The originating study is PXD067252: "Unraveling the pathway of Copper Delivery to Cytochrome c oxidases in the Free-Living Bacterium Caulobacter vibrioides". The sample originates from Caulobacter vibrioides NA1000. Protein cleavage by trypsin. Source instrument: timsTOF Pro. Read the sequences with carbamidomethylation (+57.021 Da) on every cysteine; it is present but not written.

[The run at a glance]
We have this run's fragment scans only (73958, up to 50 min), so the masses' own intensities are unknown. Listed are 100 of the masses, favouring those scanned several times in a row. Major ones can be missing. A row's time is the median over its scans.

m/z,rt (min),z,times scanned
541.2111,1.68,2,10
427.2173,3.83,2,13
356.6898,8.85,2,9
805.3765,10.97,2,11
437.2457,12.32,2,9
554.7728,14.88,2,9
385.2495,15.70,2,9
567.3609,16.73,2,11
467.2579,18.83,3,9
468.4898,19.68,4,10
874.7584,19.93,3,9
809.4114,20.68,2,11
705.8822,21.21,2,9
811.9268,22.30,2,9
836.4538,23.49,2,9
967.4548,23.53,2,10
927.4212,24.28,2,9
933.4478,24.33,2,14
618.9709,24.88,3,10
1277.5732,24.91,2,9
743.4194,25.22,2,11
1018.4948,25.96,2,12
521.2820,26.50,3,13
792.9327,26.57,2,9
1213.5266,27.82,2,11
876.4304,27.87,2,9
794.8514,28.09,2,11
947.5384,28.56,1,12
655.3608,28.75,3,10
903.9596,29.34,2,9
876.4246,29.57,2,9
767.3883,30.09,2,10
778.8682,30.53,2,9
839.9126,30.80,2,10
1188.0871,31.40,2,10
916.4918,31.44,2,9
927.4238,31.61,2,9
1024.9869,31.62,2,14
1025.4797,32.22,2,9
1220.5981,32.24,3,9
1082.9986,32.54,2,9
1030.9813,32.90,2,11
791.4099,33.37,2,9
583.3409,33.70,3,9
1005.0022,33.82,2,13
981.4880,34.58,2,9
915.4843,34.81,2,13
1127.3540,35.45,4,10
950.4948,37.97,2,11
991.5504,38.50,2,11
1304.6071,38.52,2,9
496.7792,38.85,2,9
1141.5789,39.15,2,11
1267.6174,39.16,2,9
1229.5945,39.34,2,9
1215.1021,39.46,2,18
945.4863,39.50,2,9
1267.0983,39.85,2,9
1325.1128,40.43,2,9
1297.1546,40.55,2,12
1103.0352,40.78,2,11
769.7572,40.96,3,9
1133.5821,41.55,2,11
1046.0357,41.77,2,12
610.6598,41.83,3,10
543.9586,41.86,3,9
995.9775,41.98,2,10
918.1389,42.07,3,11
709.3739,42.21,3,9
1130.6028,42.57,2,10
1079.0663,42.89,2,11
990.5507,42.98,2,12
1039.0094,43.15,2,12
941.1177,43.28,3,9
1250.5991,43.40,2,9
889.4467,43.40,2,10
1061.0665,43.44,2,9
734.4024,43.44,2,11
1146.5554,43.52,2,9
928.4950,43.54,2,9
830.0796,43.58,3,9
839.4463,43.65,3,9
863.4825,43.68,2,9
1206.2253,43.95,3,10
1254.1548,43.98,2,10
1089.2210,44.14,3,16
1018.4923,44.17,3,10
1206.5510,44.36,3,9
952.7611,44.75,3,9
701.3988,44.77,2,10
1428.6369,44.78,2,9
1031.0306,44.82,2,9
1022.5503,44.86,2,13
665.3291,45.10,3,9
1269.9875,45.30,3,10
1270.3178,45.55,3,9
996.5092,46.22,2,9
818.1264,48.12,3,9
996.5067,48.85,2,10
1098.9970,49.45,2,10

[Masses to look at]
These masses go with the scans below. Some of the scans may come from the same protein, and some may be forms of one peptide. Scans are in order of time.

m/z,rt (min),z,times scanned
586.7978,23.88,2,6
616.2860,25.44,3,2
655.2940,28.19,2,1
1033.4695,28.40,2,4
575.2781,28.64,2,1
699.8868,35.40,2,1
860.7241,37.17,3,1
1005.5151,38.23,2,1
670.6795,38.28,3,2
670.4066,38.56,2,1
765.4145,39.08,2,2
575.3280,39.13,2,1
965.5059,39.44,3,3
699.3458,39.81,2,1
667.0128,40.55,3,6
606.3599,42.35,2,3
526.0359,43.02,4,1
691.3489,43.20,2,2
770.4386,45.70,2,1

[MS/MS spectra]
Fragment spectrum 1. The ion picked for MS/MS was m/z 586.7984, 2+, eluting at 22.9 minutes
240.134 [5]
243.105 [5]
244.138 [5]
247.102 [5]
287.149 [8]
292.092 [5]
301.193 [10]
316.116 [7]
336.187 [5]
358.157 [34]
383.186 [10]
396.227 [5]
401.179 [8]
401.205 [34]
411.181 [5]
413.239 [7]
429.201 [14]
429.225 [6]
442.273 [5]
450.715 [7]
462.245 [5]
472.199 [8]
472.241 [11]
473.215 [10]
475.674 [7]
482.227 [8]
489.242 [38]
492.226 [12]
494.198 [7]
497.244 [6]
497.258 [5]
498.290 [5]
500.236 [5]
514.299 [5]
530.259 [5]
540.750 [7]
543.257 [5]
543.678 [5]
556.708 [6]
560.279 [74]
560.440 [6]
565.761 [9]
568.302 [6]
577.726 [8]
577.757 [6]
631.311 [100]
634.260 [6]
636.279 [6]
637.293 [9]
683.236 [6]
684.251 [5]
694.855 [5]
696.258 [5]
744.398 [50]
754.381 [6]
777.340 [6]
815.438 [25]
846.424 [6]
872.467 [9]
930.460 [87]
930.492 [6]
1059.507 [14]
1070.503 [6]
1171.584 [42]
Peak labels: EDA internal at 316.116 | b3+ at 358.157 | a4+ at 401.205 | b4-H2O+ at 411.181 | b4+ at 429.201 | y4+ at 489.242 | y10++ at 530.259 | y5-NH3+ at 543.257 | y5+ at 560.279 | y6+ at 631.311 | y7+ at 744.398 | y8+ at 815.438 | y9+ at 930.460 | y10+ at 1059.507
Best match: IEDALAAEQGR (confidence 0.99)
Protein: fructokinase (CCNA_01192, A0A0H3C5W7)

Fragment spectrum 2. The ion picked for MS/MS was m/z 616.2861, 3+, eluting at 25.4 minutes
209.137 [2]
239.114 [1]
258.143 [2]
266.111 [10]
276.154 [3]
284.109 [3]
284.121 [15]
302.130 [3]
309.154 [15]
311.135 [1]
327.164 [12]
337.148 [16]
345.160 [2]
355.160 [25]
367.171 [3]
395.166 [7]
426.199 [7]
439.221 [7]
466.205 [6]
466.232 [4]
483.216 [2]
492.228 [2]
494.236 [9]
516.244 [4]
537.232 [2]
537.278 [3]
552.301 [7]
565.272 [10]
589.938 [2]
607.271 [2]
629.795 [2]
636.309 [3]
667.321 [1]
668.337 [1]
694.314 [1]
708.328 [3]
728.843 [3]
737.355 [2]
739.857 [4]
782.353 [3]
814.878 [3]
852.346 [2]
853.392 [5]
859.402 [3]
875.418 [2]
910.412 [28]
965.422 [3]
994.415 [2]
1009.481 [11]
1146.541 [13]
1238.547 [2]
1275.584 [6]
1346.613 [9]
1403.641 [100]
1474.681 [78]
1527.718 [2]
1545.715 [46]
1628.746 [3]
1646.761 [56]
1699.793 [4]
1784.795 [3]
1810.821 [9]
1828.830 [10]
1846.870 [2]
Peak labels: -
Best match: not identified

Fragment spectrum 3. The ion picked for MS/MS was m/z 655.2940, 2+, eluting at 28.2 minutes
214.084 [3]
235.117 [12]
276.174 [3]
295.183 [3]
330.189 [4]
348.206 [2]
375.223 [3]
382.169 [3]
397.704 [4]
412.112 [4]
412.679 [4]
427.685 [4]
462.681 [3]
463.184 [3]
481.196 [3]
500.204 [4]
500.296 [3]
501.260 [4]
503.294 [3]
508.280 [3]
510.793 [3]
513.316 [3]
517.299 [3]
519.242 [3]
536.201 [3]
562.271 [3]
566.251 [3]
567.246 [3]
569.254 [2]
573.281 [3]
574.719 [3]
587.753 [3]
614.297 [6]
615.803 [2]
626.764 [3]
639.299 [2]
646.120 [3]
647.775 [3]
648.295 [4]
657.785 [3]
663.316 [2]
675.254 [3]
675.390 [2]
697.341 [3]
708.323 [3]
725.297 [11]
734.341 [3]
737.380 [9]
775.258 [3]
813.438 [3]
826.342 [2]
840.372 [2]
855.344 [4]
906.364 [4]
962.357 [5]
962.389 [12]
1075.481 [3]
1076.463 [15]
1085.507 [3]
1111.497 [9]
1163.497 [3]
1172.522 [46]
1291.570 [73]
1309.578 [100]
Peak labels: b2+ at 235.117 | y2-H2O+ at 276.174 | b3-H2O+ at 330.189 | b3+ at 348.206 | b7-H2O++ at 427.685 | b6+ at 725.297 | y8+ at 962.389 | y9+ at 1075.481 | b10+ at 1163.497 | y10+ at 1172.522
Best match: HPLGCCFSGFK (confidence 0.99)
Protein: Tetratricopeptide repeat family protein (CCNA_03228, A0A0H3CBU7)

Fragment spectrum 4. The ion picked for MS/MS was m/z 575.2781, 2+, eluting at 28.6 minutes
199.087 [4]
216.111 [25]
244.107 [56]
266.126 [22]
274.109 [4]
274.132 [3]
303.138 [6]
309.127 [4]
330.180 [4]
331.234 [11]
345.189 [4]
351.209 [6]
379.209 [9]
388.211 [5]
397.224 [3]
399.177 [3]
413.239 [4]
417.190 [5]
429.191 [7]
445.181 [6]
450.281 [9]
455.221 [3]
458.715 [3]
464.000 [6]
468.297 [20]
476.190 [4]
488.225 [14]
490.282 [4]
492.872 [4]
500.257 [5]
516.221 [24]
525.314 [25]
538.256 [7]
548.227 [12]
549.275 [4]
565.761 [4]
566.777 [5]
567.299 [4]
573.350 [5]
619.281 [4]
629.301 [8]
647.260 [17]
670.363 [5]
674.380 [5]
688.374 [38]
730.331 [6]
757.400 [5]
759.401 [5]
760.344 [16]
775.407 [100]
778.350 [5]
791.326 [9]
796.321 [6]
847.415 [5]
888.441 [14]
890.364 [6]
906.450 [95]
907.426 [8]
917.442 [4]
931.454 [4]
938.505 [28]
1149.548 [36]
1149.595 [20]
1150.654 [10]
Peak labels: a2+ at 216.111 | b2+ at 244.107 | GHA internal at 266.126 | y3+ at 331.234 | y7-H2O++ at 379.209 | y7++ at 388.211 | YGHA internal at 429.191 | SYGH internal at 445.181 | y4-H2O+ at 450.281 | y4+ at 468.297 | y5+ at 525.314 | y9-NH3++ at 538.256 | precursor-NH3++ at 566.777 | y6+ at 688.374 | y7-H2O+ at 757.400 | y7+ at 775.407 | y8-H2O+ at 888.441 | b8+ at 890.364 | y8+ at 906.450 | precursor+ at 1149.548
Best match: GWMSYGHALK (confidence 0.99)
Protein: Tetratricopeptide repeat family protein (CCNA_03228, A0A0H3CBU7)

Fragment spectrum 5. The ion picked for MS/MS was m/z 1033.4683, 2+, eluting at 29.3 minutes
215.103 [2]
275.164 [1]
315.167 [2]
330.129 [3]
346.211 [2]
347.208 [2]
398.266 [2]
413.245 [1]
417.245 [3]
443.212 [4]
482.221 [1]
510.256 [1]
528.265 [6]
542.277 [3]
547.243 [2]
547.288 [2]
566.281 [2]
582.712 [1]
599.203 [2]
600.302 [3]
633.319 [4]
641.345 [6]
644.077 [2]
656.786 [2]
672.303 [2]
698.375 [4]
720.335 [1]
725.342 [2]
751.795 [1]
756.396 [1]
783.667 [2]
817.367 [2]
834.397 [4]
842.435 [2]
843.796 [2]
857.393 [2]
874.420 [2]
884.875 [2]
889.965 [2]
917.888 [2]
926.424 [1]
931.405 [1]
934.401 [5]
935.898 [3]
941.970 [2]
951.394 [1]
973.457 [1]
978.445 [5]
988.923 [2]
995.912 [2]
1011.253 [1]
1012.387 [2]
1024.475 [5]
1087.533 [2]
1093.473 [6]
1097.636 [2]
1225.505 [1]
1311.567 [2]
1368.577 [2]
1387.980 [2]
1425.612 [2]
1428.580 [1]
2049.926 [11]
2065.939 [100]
Peak labels: -
Best match: no confident match

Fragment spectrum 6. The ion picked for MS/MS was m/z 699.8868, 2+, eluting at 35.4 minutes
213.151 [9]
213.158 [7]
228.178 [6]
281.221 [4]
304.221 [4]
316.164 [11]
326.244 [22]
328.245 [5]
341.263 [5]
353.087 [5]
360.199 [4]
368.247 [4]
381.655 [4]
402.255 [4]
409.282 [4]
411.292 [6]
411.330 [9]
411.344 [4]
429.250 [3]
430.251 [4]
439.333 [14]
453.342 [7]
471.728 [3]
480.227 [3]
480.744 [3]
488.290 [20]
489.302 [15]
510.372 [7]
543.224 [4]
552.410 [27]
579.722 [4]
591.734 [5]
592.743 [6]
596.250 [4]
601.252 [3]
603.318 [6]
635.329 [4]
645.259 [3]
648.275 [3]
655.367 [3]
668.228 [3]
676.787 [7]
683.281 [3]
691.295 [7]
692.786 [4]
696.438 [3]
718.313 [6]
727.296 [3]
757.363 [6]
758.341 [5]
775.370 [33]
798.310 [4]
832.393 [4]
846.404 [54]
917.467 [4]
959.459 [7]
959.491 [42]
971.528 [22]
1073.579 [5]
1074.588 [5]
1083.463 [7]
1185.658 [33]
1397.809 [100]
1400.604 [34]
Peak labels: a3+ at 341.263 | y8-NH3++ at 471.728 | y6-H2O+ at 757.363 | y6-NH3+ at 758.341 | y6+ at 775.370 | y7+ at 846.404 | y8+ at 959.491
Best match: RLVAIANYTYSK (confidence 0.25)
Protein: TonB-dependent receptor (CCNA_00170, A0A0H3C649), if the peptide is right
Apparently also in the isolation window: VLLLLAGDDQGRK (2+, m/z 699.41): b2+ at 213.158 | b3+ at 326.244 | y4+ at 488.290 | b5+ at 552.410 | y5+ at 603.318 | y11+ at 1185.658

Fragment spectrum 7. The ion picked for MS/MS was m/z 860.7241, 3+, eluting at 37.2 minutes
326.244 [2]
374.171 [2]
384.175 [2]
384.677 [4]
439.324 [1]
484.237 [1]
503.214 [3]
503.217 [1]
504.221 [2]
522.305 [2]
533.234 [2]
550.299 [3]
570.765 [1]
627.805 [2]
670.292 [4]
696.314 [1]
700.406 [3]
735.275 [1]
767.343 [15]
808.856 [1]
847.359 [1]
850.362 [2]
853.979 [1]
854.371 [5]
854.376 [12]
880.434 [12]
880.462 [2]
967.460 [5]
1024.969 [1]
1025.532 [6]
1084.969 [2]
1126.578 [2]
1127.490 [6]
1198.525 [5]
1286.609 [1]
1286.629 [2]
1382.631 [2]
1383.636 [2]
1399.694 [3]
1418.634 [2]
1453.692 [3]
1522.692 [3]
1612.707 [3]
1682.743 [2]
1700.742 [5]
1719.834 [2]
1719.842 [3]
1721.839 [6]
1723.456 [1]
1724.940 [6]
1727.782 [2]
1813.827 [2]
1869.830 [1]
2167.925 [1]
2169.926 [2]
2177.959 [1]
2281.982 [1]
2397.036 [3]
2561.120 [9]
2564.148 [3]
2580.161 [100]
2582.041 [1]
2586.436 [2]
Peak labels: PFE internal at 374.171 | b7++ at 384.175 | y8++ at 484.237 | PFEE internal at 503.214 | a5+ at 522.305 | y4+ at 533.234 | b5+ at 550.299 | y5+ at 670.292 | b7+ at 767.343 | y7+ at 854.376 | b8+ at 880.434 | y8+ at 967.460 | y9+ at 1127.490 | y10+ at 1198.525 | b12+ at 1382.631 | b12+ 13C at 1383.636 | b13+ at 1453.692 | y14-H2O+ at 1682.743 | y14+ at 1700.742 | b16+ at 1813.827 | y18+ at 2167.925 | precursor+ at 2580.161
Best match: ALLDHCGLPFEEACLSPHENDR (confidence 0.99)
Protein: Tetratricopeptide repeat family protein (CCNA_03228, A0A0H3CBU7)

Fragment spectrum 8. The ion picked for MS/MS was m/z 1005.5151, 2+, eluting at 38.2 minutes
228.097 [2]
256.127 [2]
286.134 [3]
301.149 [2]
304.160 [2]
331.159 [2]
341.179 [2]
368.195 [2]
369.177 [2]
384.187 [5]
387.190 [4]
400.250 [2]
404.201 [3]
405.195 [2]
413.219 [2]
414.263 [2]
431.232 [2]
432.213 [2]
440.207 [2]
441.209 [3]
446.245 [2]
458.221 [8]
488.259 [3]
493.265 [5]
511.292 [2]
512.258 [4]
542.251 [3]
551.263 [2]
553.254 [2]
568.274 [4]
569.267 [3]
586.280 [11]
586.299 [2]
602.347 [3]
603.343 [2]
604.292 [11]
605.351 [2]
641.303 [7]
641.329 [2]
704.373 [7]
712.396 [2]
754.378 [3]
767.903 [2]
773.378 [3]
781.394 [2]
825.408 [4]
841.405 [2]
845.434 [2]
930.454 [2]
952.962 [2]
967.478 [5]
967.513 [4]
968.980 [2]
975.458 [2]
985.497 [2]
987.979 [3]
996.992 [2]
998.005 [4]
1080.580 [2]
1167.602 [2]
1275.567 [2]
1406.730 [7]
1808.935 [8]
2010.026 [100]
Peak labels: TAQ internal at 301.149 | y2+ at 304.160 | AQPA internal at 368.195 | b4-H2O+ at 387.190 | b4+ at 405.195 | b5-H2O+ at 458.221 | y4+ at 512.258 | b6-H2O+ at 586.280 | b6+ at 604.292 | y5+ at 641.303 | y6+ at 754.378 | y15++ at 767.903 | y7+ at 825.408 | b18-NH3++ at 845.434 | b10+ at 930.454 | y9+ at 967.513 | precursor-NH3++ at 996.992 | y10+ at 1080.580 | y11+ at 1167.602 | y14+ at 1406.730 | precursor+ at 2010.026
Best match: TTTTAQPAASLAAALEHAER (confidence 0.99)
Protein: Tetratricopeptide repeat family protein (CCNA_03228, A0A0H3CBU7)

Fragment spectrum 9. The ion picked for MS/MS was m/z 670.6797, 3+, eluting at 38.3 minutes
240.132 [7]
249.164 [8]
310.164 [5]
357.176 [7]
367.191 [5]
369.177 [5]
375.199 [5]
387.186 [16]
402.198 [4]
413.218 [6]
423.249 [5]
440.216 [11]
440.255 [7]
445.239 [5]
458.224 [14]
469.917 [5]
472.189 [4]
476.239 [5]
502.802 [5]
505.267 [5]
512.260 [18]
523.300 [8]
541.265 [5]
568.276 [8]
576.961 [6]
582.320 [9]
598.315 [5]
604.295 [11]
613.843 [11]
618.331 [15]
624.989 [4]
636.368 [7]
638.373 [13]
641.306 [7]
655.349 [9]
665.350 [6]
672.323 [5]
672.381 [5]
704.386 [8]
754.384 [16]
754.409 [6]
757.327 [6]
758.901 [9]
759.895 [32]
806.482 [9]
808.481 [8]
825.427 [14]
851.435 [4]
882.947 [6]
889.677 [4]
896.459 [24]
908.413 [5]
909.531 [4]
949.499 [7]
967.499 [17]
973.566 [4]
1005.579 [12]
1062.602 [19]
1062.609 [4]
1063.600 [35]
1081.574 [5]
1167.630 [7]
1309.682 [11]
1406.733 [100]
Same neutral mass as scan 8, in a different charge state and at about the same time. Shared peaks include scan 8's b6+, y4+, y5+, y6+, y7+, y9+ and y14+.
Peak labels: y6-NH3++ at 369.177 | y3+ at 375.199 | b4-H2O+ at 387.186 | TTAQ internal at 402.198 | y7++ at 413.218 | y8-NH3++ at 440.216 | PAASL internal at 440.255 | b5-H2O+ at 458.224 | b5+ at 476.239 | y4+ at 512.260 | b6+ at 604.295 | y5+ at 641.306 | y13++ at 655.349 | y6+ at 754.384 | y15-H2O++ at 758.901 | y7+ at 825.427 | y8+ at 896.459 | y9-H2O+ at 949.499 | y9+ at 967.499 | y11+ at 1167.630 | y13+ at 1309.682 | y14+ at 1406.733
Best match: TTTTAQPAASLAAALEHAER (confidence 0.99)
Protein: Tetratricopeptide repeat family protein (CCNA_03228, A0A0H3CBU7)

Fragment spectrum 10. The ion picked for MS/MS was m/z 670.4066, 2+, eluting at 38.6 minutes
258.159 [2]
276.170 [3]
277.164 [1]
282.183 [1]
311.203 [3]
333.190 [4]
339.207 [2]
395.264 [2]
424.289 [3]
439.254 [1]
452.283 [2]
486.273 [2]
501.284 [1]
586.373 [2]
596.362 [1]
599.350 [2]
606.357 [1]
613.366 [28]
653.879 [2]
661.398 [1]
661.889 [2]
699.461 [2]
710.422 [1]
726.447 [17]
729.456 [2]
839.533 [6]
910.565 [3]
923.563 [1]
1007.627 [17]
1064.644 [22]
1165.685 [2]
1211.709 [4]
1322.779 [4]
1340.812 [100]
Peak labels: b2-H2O+ at 258.159 | b2+ at 276.170 | b3+ at 333.190 | PALL internal at 395.264 | PVIE internal at 439.254 | b5+ at 501.284 | b6-H2O+ at 596.362 | y11++ at 606.357 | y5+ at 613.366 | precursor-H2O++ at 661.398 | precursor-NH3++ at 661.889 | b7-NH3+ at 710.422 | y6+ at 726.447 | y7+ at 839.533 | y8+ at 910.565 | b9+ at 923.563 | y9+ at 1007.627 | y10+ at 1064.644 | b11+ at 1165.685 | y11+ at 1211.709
Best match: KFGPALLPVIER (confidence 0.99)
Protein: Conserved hypothetical membrane protein (CCNA_02278, A0A0H3CAA0)

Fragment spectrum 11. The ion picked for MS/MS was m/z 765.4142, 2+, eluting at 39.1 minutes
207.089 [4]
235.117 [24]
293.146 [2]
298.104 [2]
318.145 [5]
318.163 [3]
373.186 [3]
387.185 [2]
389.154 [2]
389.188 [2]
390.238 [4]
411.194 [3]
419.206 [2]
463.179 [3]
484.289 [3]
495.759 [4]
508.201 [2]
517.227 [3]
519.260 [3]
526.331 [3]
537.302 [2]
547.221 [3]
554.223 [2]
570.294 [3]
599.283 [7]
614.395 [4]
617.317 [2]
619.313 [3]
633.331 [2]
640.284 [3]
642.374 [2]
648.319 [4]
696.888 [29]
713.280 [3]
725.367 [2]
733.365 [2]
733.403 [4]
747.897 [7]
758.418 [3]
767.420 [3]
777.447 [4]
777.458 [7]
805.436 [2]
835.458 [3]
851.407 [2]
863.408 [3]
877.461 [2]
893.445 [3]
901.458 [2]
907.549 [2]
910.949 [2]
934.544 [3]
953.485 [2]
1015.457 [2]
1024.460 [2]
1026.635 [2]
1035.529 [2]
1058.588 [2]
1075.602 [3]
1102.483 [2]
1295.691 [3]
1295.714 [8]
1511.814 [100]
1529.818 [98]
Peak labels: b2+ at 235.117 | y5-NH3+ at 526.331 | y6+ at 614.395 | b6+ at 640.284 | y13++ at 696.888 | y7+ at 777.458 | y10-NH3+ at 1058.588 | y12+ at 1295.714 | precursor+ at 1529.818
Best match: HPGYANLYAAILAR (confidence 0.90)
Protein: Tetratricopeptide repeat family protein (CCNA_03228, A0A0H3CBU7)

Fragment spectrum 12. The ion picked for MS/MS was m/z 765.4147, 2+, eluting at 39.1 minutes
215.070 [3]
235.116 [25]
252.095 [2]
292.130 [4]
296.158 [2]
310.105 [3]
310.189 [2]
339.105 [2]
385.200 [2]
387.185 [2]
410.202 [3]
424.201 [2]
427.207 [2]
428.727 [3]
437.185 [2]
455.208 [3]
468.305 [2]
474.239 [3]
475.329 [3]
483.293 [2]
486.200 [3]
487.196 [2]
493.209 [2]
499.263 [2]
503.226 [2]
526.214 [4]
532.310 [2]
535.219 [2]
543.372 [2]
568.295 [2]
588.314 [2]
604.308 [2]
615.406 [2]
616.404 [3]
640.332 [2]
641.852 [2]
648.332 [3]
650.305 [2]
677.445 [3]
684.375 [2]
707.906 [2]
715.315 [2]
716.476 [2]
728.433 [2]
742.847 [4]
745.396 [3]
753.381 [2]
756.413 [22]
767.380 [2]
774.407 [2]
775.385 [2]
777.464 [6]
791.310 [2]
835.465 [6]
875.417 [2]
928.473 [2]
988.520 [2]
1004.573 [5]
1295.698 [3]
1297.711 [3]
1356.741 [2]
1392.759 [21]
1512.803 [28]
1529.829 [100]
Same precursor as scan 11 and at about the same time. Recurring here: that scan's b2+, y7+ and y12+.
Peak labels: b2+ at 235.116 | GYA internal at 292.130 | a4+ at 427.207 | b4-H2O+ at 437.185 | b4+ at 455.208 | PGYAN internal at 503.226 | y5+ at 543.372 | b7+ at 753.381 | precursor-H2O++ at 756.413 | y7+ at 777.464 | y9+ at 1004.573 | y12+ at 1295.698 | y13+ at 1392.759 | precursor+ at 1529.829
Best match: HPGYANLYAAILAR (confidence 0.90)
Protein: Tetratricopeptide repeat family protein (CCNA_03228, A0A0H3CBU7)

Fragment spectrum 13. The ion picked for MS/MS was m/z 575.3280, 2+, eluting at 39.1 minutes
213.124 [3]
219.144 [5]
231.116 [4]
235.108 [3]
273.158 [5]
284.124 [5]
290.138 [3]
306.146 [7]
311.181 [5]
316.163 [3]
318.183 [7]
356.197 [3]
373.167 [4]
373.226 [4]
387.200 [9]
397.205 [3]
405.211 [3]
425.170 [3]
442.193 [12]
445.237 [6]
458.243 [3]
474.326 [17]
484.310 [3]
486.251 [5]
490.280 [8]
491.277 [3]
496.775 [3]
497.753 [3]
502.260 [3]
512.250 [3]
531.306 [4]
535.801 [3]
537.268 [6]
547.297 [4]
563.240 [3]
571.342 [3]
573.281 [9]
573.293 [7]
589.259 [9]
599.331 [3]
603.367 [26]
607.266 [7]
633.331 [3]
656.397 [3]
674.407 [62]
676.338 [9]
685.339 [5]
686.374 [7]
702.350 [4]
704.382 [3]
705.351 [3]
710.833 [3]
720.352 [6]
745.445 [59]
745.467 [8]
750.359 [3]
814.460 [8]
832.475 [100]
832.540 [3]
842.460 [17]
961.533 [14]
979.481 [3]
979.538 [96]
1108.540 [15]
Peak labels: FS internal at 235.108 | b3+ at 318.183 | y7++ at 373.226 | b4-H2O+ at 387.200 | b4+ at 405.211 | y9++ at 490.280 | b5+ at 502.260 | b6+ at 573.293 | b7-H2O+ at 702.350 | y7+ at 745.445 | y8-H2O+ at 814.460 | y8+ at 832.475 | y9-H2O+ at 961.533 | y9+ at 979.538
Best match: AVFSPAFIAAR (confidence 0.90)
Protein: Tetratricopeptide repeat family protein (CCNA_03228, A0A0H3CBU7)

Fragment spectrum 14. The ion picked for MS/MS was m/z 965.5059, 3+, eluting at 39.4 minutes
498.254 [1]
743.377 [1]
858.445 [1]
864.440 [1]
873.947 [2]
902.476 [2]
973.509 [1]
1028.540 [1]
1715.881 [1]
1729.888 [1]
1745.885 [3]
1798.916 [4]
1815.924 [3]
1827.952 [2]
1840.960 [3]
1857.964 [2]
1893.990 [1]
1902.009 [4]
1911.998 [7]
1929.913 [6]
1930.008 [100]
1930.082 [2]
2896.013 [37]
Peak labels: -
Best match: unidentified

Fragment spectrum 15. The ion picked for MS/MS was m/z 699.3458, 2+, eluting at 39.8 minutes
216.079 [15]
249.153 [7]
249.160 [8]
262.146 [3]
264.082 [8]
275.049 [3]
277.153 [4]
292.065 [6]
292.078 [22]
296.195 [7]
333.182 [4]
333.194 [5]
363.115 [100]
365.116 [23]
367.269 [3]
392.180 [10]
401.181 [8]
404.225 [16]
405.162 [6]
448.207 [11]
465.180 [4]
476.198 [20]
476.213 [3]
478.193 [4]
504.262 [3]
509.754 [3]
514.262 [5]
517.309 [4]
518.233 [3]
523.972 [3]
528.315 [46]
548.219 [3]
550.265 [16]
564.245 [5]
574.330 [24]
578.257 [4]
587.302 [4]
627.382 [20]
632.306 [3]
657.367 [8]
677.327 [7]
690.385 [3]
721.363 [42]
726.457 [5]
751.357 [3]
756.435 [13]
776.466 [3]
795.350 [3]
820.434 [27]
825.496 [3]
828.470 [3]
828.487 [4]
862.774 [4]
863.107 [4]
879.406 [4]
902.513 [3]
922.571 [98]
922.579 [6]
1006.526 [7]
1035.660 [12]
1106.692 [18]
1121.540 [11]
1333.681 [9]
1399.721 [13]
Peak labels: a2+ at 249.160 | y2+ at 262.146 | b2+ at 277.153 | b3+ at 392.180 | DWV internal at 401.181 | y4+ at 404.225 | y5+ at 517.309 | DWVM[Oxidation] internal at 548.219 | a4+ at 550.265 | YDWV internal at 564.245 | y6+ at 574.330 | b4+ at 578.257 | y7-CH4SO+ at 657.367 | b5+ at 677.327 | y7+ at 721.363 | y8-CH4SO+ at 756.435 | y8+ at 820.434 | y9+ at 1006.526 | y10+ at 1121.540
Best match: LYDWVM[Oxidation]GLAASR (confidence 0.99)
Protein: Conserved hypothetical membrane protein (CCNA_02278, A0A0H3CAA0)
Apparently also in the isolation window: CMALPVVVPVGQK (2+, m/z 699.38): b2+ at 292.078 | b3+ at 363.115 | b4+ at 476.198 | y5+ at 528.315 | y6+ at 627.382 | y9+ at 922.571 | y10+ at 1035.660 | y11+ at 1106.692

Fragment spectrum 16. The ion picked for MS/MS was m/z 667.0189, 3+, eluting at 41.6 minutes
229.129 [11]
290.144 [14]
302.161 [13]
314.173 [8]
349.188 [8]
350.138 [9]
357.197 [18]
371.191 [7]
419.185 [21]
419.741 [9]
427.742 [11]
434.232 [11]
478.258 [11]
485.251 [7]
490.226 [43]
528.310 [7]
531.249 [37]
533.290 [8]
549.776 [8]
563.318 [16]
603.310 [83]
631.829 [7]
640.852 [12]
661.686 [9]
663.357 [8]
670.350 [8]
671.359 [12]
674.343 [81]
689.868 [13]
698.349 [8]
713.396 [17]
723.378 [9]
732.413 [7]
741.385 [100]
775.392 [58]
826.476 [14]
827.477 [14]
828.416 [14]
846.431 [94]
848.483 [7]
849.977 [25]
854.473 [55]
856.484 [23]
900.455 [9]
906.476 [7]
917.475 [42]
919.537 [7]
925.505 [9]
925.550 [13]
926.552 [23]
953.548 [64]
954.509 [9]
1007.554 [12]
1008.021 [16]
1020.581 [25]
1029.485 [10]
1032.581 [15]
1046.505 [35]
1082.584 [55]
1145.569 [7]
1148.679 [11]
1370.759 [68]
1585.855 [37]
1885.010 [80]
Peak labels: y2+ at 290.144 | y5++ at 302.161 | LAE internal at 314.173 | b7++ at 371.191 | y3+ at 419.185 | b8++ at 427.742 | y4+ at 490.226 | b5+ at 531.249 | b10-NH3++ at 533.290 | y5+ at 603.310 | b13++ at 663.357 | y6+ at 674.343 | b14-H2O++ at 689.868 | a7+ at 713.396 | b7-H2O+ at 723.378 | b7+ at 741.385 | y7+ at 775.392 | a8+ at 826.476 | a8+ 13C at 827.477 | y8-H2O+ at 828.416 | y8+ at 846.431 | b8+ at 854.473 | y9-NH3+ at 900.455 | y9+ at 917.475 | a9+ at 925.550 | b9+ at 953.548 | y10-NH3+ at 1029.485 | y10+ at 1046.505 | b10+ at 1082.584 | y11+ at 1145.569
Best match: ASTRDPLLVEAATALAEDR (confidence 0.99)
Protein: Tetratricopeptide repeat family protein (CCNA_03228, A0A0H3CBU7)

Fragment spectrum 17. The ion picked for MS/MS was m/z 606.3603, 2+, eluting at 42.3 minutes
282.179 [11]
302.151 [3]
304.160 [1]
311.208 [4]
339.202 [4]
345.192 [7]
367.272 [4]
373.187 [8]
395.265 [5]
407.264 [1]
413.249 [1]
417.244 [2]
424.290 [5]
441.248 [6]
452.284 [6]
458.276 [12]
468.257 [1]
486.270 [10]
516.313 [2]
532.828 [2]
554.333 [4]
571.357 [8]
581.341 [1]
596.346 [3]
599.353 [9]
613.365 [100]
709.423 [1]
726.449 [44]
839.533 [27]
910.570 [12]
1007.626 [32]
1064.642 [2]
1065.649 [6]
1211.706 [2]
Against scan 10, the neutral mass is about 128.09 Da lighter. Recurring here: that scan's y5+, y6+, y7+, y8+, y9+ and y10+. Moved by the same mass: scan 10's b5+ to 373.187 (b4+ here).
Peak labels: PAL internal at 282.179 | b3+ at 302.151 | y2+ at 304.160 | GPAL internal at 339.202 | a4+ at 345.192 | b4+ at 373.187 | PALL internal at 395.265 | y3+ at 417.244 | a5+ at 458.276 | b5-H2O+ at 468.257 | b5+ at 486.270 | y4+ at 516.313 | y10++ at 532.828 | a6+ at 571.357 | b6-H2O+ at 581.341 | b6+ at 599.353 | y5+ at 613.365 | y6-NH3+ at 709.423 | y6+ at 726.449 | y7+ at 839.533 | y8+ at 910.570 | y9+ at 1007.626 | y10+ at 1064.642 | precursor+ at 1211.706
Best match: FGPALLPVIER (confidence 0.99)
Protein: Conserved hypothetical membrane protein (CCNA_02278, A0A0H3CAA0)

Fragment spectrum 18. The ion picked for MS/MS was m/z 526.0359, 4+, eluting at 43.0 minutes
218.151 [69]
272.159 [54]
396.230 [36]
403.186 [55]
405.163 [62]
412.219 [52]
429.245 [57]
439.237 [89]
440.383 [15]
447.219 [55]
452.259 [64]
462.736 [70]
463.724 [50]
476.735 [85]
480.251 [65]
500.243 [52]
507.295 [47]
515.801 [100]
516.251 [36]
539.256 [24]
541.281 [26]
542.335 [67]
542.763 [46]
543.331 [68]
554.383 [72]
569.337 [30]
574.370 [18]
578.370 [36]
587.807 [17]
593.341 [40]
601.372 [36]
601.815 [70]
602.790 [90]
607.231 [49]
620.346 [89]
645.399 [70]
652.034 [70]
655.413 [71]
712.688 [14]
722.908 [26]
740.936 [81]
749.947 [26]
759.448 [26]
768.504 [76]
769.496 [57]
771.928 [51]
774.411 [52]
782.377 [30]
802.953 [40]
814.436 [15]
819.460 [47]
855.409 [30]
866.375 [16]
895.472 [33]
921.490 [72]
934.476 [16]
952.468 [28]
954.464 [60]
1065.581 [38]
Peak labels: y2+ at 218.151 | y4-NH3+ at 412.219 | y4+ at 429.245 | y5+ at 542.335 | y12++ at 645.399 | y6+ at 655.413 | y14-NH3++ at 740.936 | y7+ at 768.504
Best match: MPNNFAHTGLIHLILPNAK (confidence 0.90)
Protein: Tetratricopeptide repeat family protein (CCNA_03228, A0A0H3CBU7)

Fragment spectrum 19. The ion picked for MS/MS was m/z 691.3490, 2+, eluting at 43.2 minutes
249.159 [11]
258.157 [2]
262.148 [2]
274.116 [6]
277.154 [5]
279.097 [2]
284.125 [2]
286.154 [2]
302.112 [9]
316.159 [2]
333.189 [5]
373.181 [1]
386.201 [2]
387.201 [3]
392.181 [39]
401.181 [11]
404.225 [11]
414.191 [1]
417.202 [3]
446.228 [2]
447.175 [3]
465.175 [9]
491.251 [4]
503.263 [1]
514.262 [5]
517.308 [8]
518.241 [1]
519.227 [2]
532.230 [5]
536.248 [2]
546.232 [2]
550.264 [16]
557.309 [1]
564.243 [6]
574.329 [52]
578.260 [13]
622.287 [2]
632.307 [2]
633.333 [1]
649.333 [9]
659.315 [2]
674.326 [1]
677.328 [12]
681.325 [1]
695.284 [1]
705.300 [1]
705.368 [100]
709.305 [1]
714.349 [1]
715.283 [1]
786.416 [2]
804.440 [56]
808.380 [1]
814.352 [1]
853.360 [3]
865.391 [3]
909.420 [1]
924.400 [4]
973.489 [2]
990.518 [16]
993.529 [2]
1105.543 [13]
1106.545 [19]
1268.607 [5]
Relative to scan 15, this peptide measures about 15.99 Da lighter. The peaks in common include that scan's b2+, b3+, b4+, b5+, y2+, y4+, y5+ and y6+. Shifted by that mass: scan 15's y7+ to 705.368, y8+ to 804.440, y9+ to 990.518, y10+ to 1105.543.
Peak labels: a2+ at 249.159 | y2+ at 262.148 | DW-CO internal at 274.116 | b2+ at 277.154 | YD internal at 279.097 | WV internal at 286.154 | DW internal at 302.112 | y3-NH3+ at 316.159 | y3+ at 333.189 | y4-NH3+ at 387.201 | b3+ at 392.181 | DWV internal at 401.181 | y4+ at 404.225 | YDW internal at 465.175 | y5+ at 517.308 | a4+ at 550.264 | y6-NH3+ at 557.309 | YDWV internal at 564.243 | y6+ at 574.329 | b4+ at 578.260 | a5+ at 649.333 | b5-H2O+ at 659.315 | b5+ at 677.328 | y7+ at 705.368 | y8+ at 804.440 | b7+ at 865.391 | y9-NH3+ at 973.489 | y9+ at 990.518 | y10+ at 1105.543 | y11+ at 1268.607
Best match: LYDWVMGLAASR (confidence 0.99)
Protein: Conserved hypothetical membrane protein (CCNA_02278, A0A0H3CAA0)

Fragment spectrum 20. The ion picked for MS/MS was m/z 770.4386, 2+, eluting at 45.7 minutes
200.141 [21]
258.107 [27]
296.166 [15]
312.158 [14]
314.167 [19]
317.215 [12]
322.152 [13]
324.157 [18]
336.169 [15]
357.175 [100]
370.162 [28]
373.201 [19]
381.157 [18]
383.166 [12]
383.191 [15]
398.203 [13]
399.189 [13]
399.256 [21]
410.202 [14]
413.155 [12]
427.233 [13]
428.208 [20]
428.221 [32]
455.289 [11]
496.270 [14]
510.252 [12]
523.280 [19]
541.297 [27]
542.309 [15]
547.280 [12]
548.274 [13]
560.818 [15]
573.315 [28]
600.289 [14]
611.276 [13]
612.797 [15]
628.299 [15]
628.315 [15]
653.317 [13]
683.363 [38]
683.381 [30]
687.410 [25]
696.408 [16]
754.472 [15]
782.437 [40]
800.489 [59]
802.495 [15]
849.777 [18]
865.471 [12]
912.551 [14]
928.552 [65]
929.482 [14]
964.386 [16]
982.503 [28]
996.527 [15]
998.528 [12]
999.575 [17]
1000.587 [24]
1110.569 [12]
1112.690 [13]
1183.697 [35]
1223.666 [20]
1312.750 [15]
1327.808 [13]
Peak labels: a2+ at 200.141 | LEA internal at 314.167 | y3+ at 317.215 | b3+ at 357.175 | b4-H2O+ at 410.202 | b4+ at 428.208 | b5-H2O+ at 523.280 | b5+ at 541.297 | y6+ at 687.410 | y7+ at 800.489 | y8+ at 928.552 | b9+ at 982.503 | y9+ at 999.575 | b10+ at 1110.569 | y11+ at 1183.697 | b11+ at 1223.666 | y12+ at 1312.750
Best match: NLEALAQIEQLVAK (confidence 0.99)
Protein: Tetratricopeptide repeat family protein (CCNA_03228, A0A0H3CBU7)

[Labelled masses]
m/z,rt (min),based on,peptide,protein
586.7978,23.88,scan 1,IEDALAAEQGR,fructokinase (A0A0H3C5W7)
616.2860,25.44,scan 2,not assigned,-
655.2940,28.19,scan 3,HPLGCCFSGFK,Tetratricopeptide repeat family protein (A0A0H3CBU7)
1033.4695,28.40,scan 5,not assigned,-
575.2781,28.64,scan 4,GWMSYGHALK,Tetratricopeptide repeat family protein (A0A0H3CBU7)
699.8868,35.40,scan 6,RLVAIANYTYSK (only a guess),"TonB-dependent receptor (A0A0H3C649), if the peptide is right"
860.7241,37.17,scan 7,ALLDHCGLPFEEACLSPHENDR,Tetratricopeptide repeat family protein (A0A0H3CBU7)
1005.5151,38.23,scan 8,TTTTAQPAASLAAALEHAER,Tetratricopeptide repeat family protein (A0A0H3CBU7)
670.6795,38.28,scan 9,TTTTAQPAASLAAALEHAER,Tetratricopeptide repeat family protein (A0A0H3CBU7)
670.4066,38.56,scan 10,KFGPALLPVIER,Conserved hypothetical membrane protein (A0A0H3CAA0)
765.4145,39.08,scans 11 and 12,HPGYANLYAAILAR,Tetratricopeptide repeat family protein (A0A0H3CBU7)
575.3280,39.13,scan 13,AVFSPAFIAAR,Tetratricopeptide repeat family protein (A0A0H3CBU7)
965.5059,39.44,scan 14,not assigned,-
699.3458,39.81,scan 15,LYDWVM[Oxidation]GLAASR,Conserved hypothetical membrane protein (A0A0H3CAA0)
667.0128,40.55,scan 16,ASTRDPLLVEAATALAEDR,Tetratricopeptide repeat family protein (A0A0H3CBU7)
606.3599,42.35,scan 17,FGPALLPVIER,Conserved hypothetical membrane protein (A0A0H3CAA0)
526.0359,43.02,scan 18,MPNNFAHTGLIHLILPNAK,Tetratricopeptide repeat family protein (A0A0H3CBU7)
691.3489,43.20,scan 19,LYDWVMGLAASR,Conserved hypothetical membrane protein (A0A0H3CAA0)
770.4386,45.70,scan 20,NLEALAQIEQLVAK,Tetratricopeptide repeat family protein (A0A0H3CBU7)

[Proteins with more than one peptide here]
- Scans 3, 4, 7, 8, 9, 11, 12, 13, 16, 18 and 20: 9 peptides of Tetratricopeptide repeat family protein (CCNA_03228, A0A0H3CBU7). These scans cover residues 2-21, 142-160, 229-242, 246-259, 283-292, 402-412, 512-530, 537-547 and 603-624 of its 673 residues.
- Scans 10, 15, 17 and 19: 3 peptides of Conserved hypothetical membrane protein (CCNA_02278, A0A0H3CAA0). These scans cover residues 5-16 and 157-168 of its 202 residues.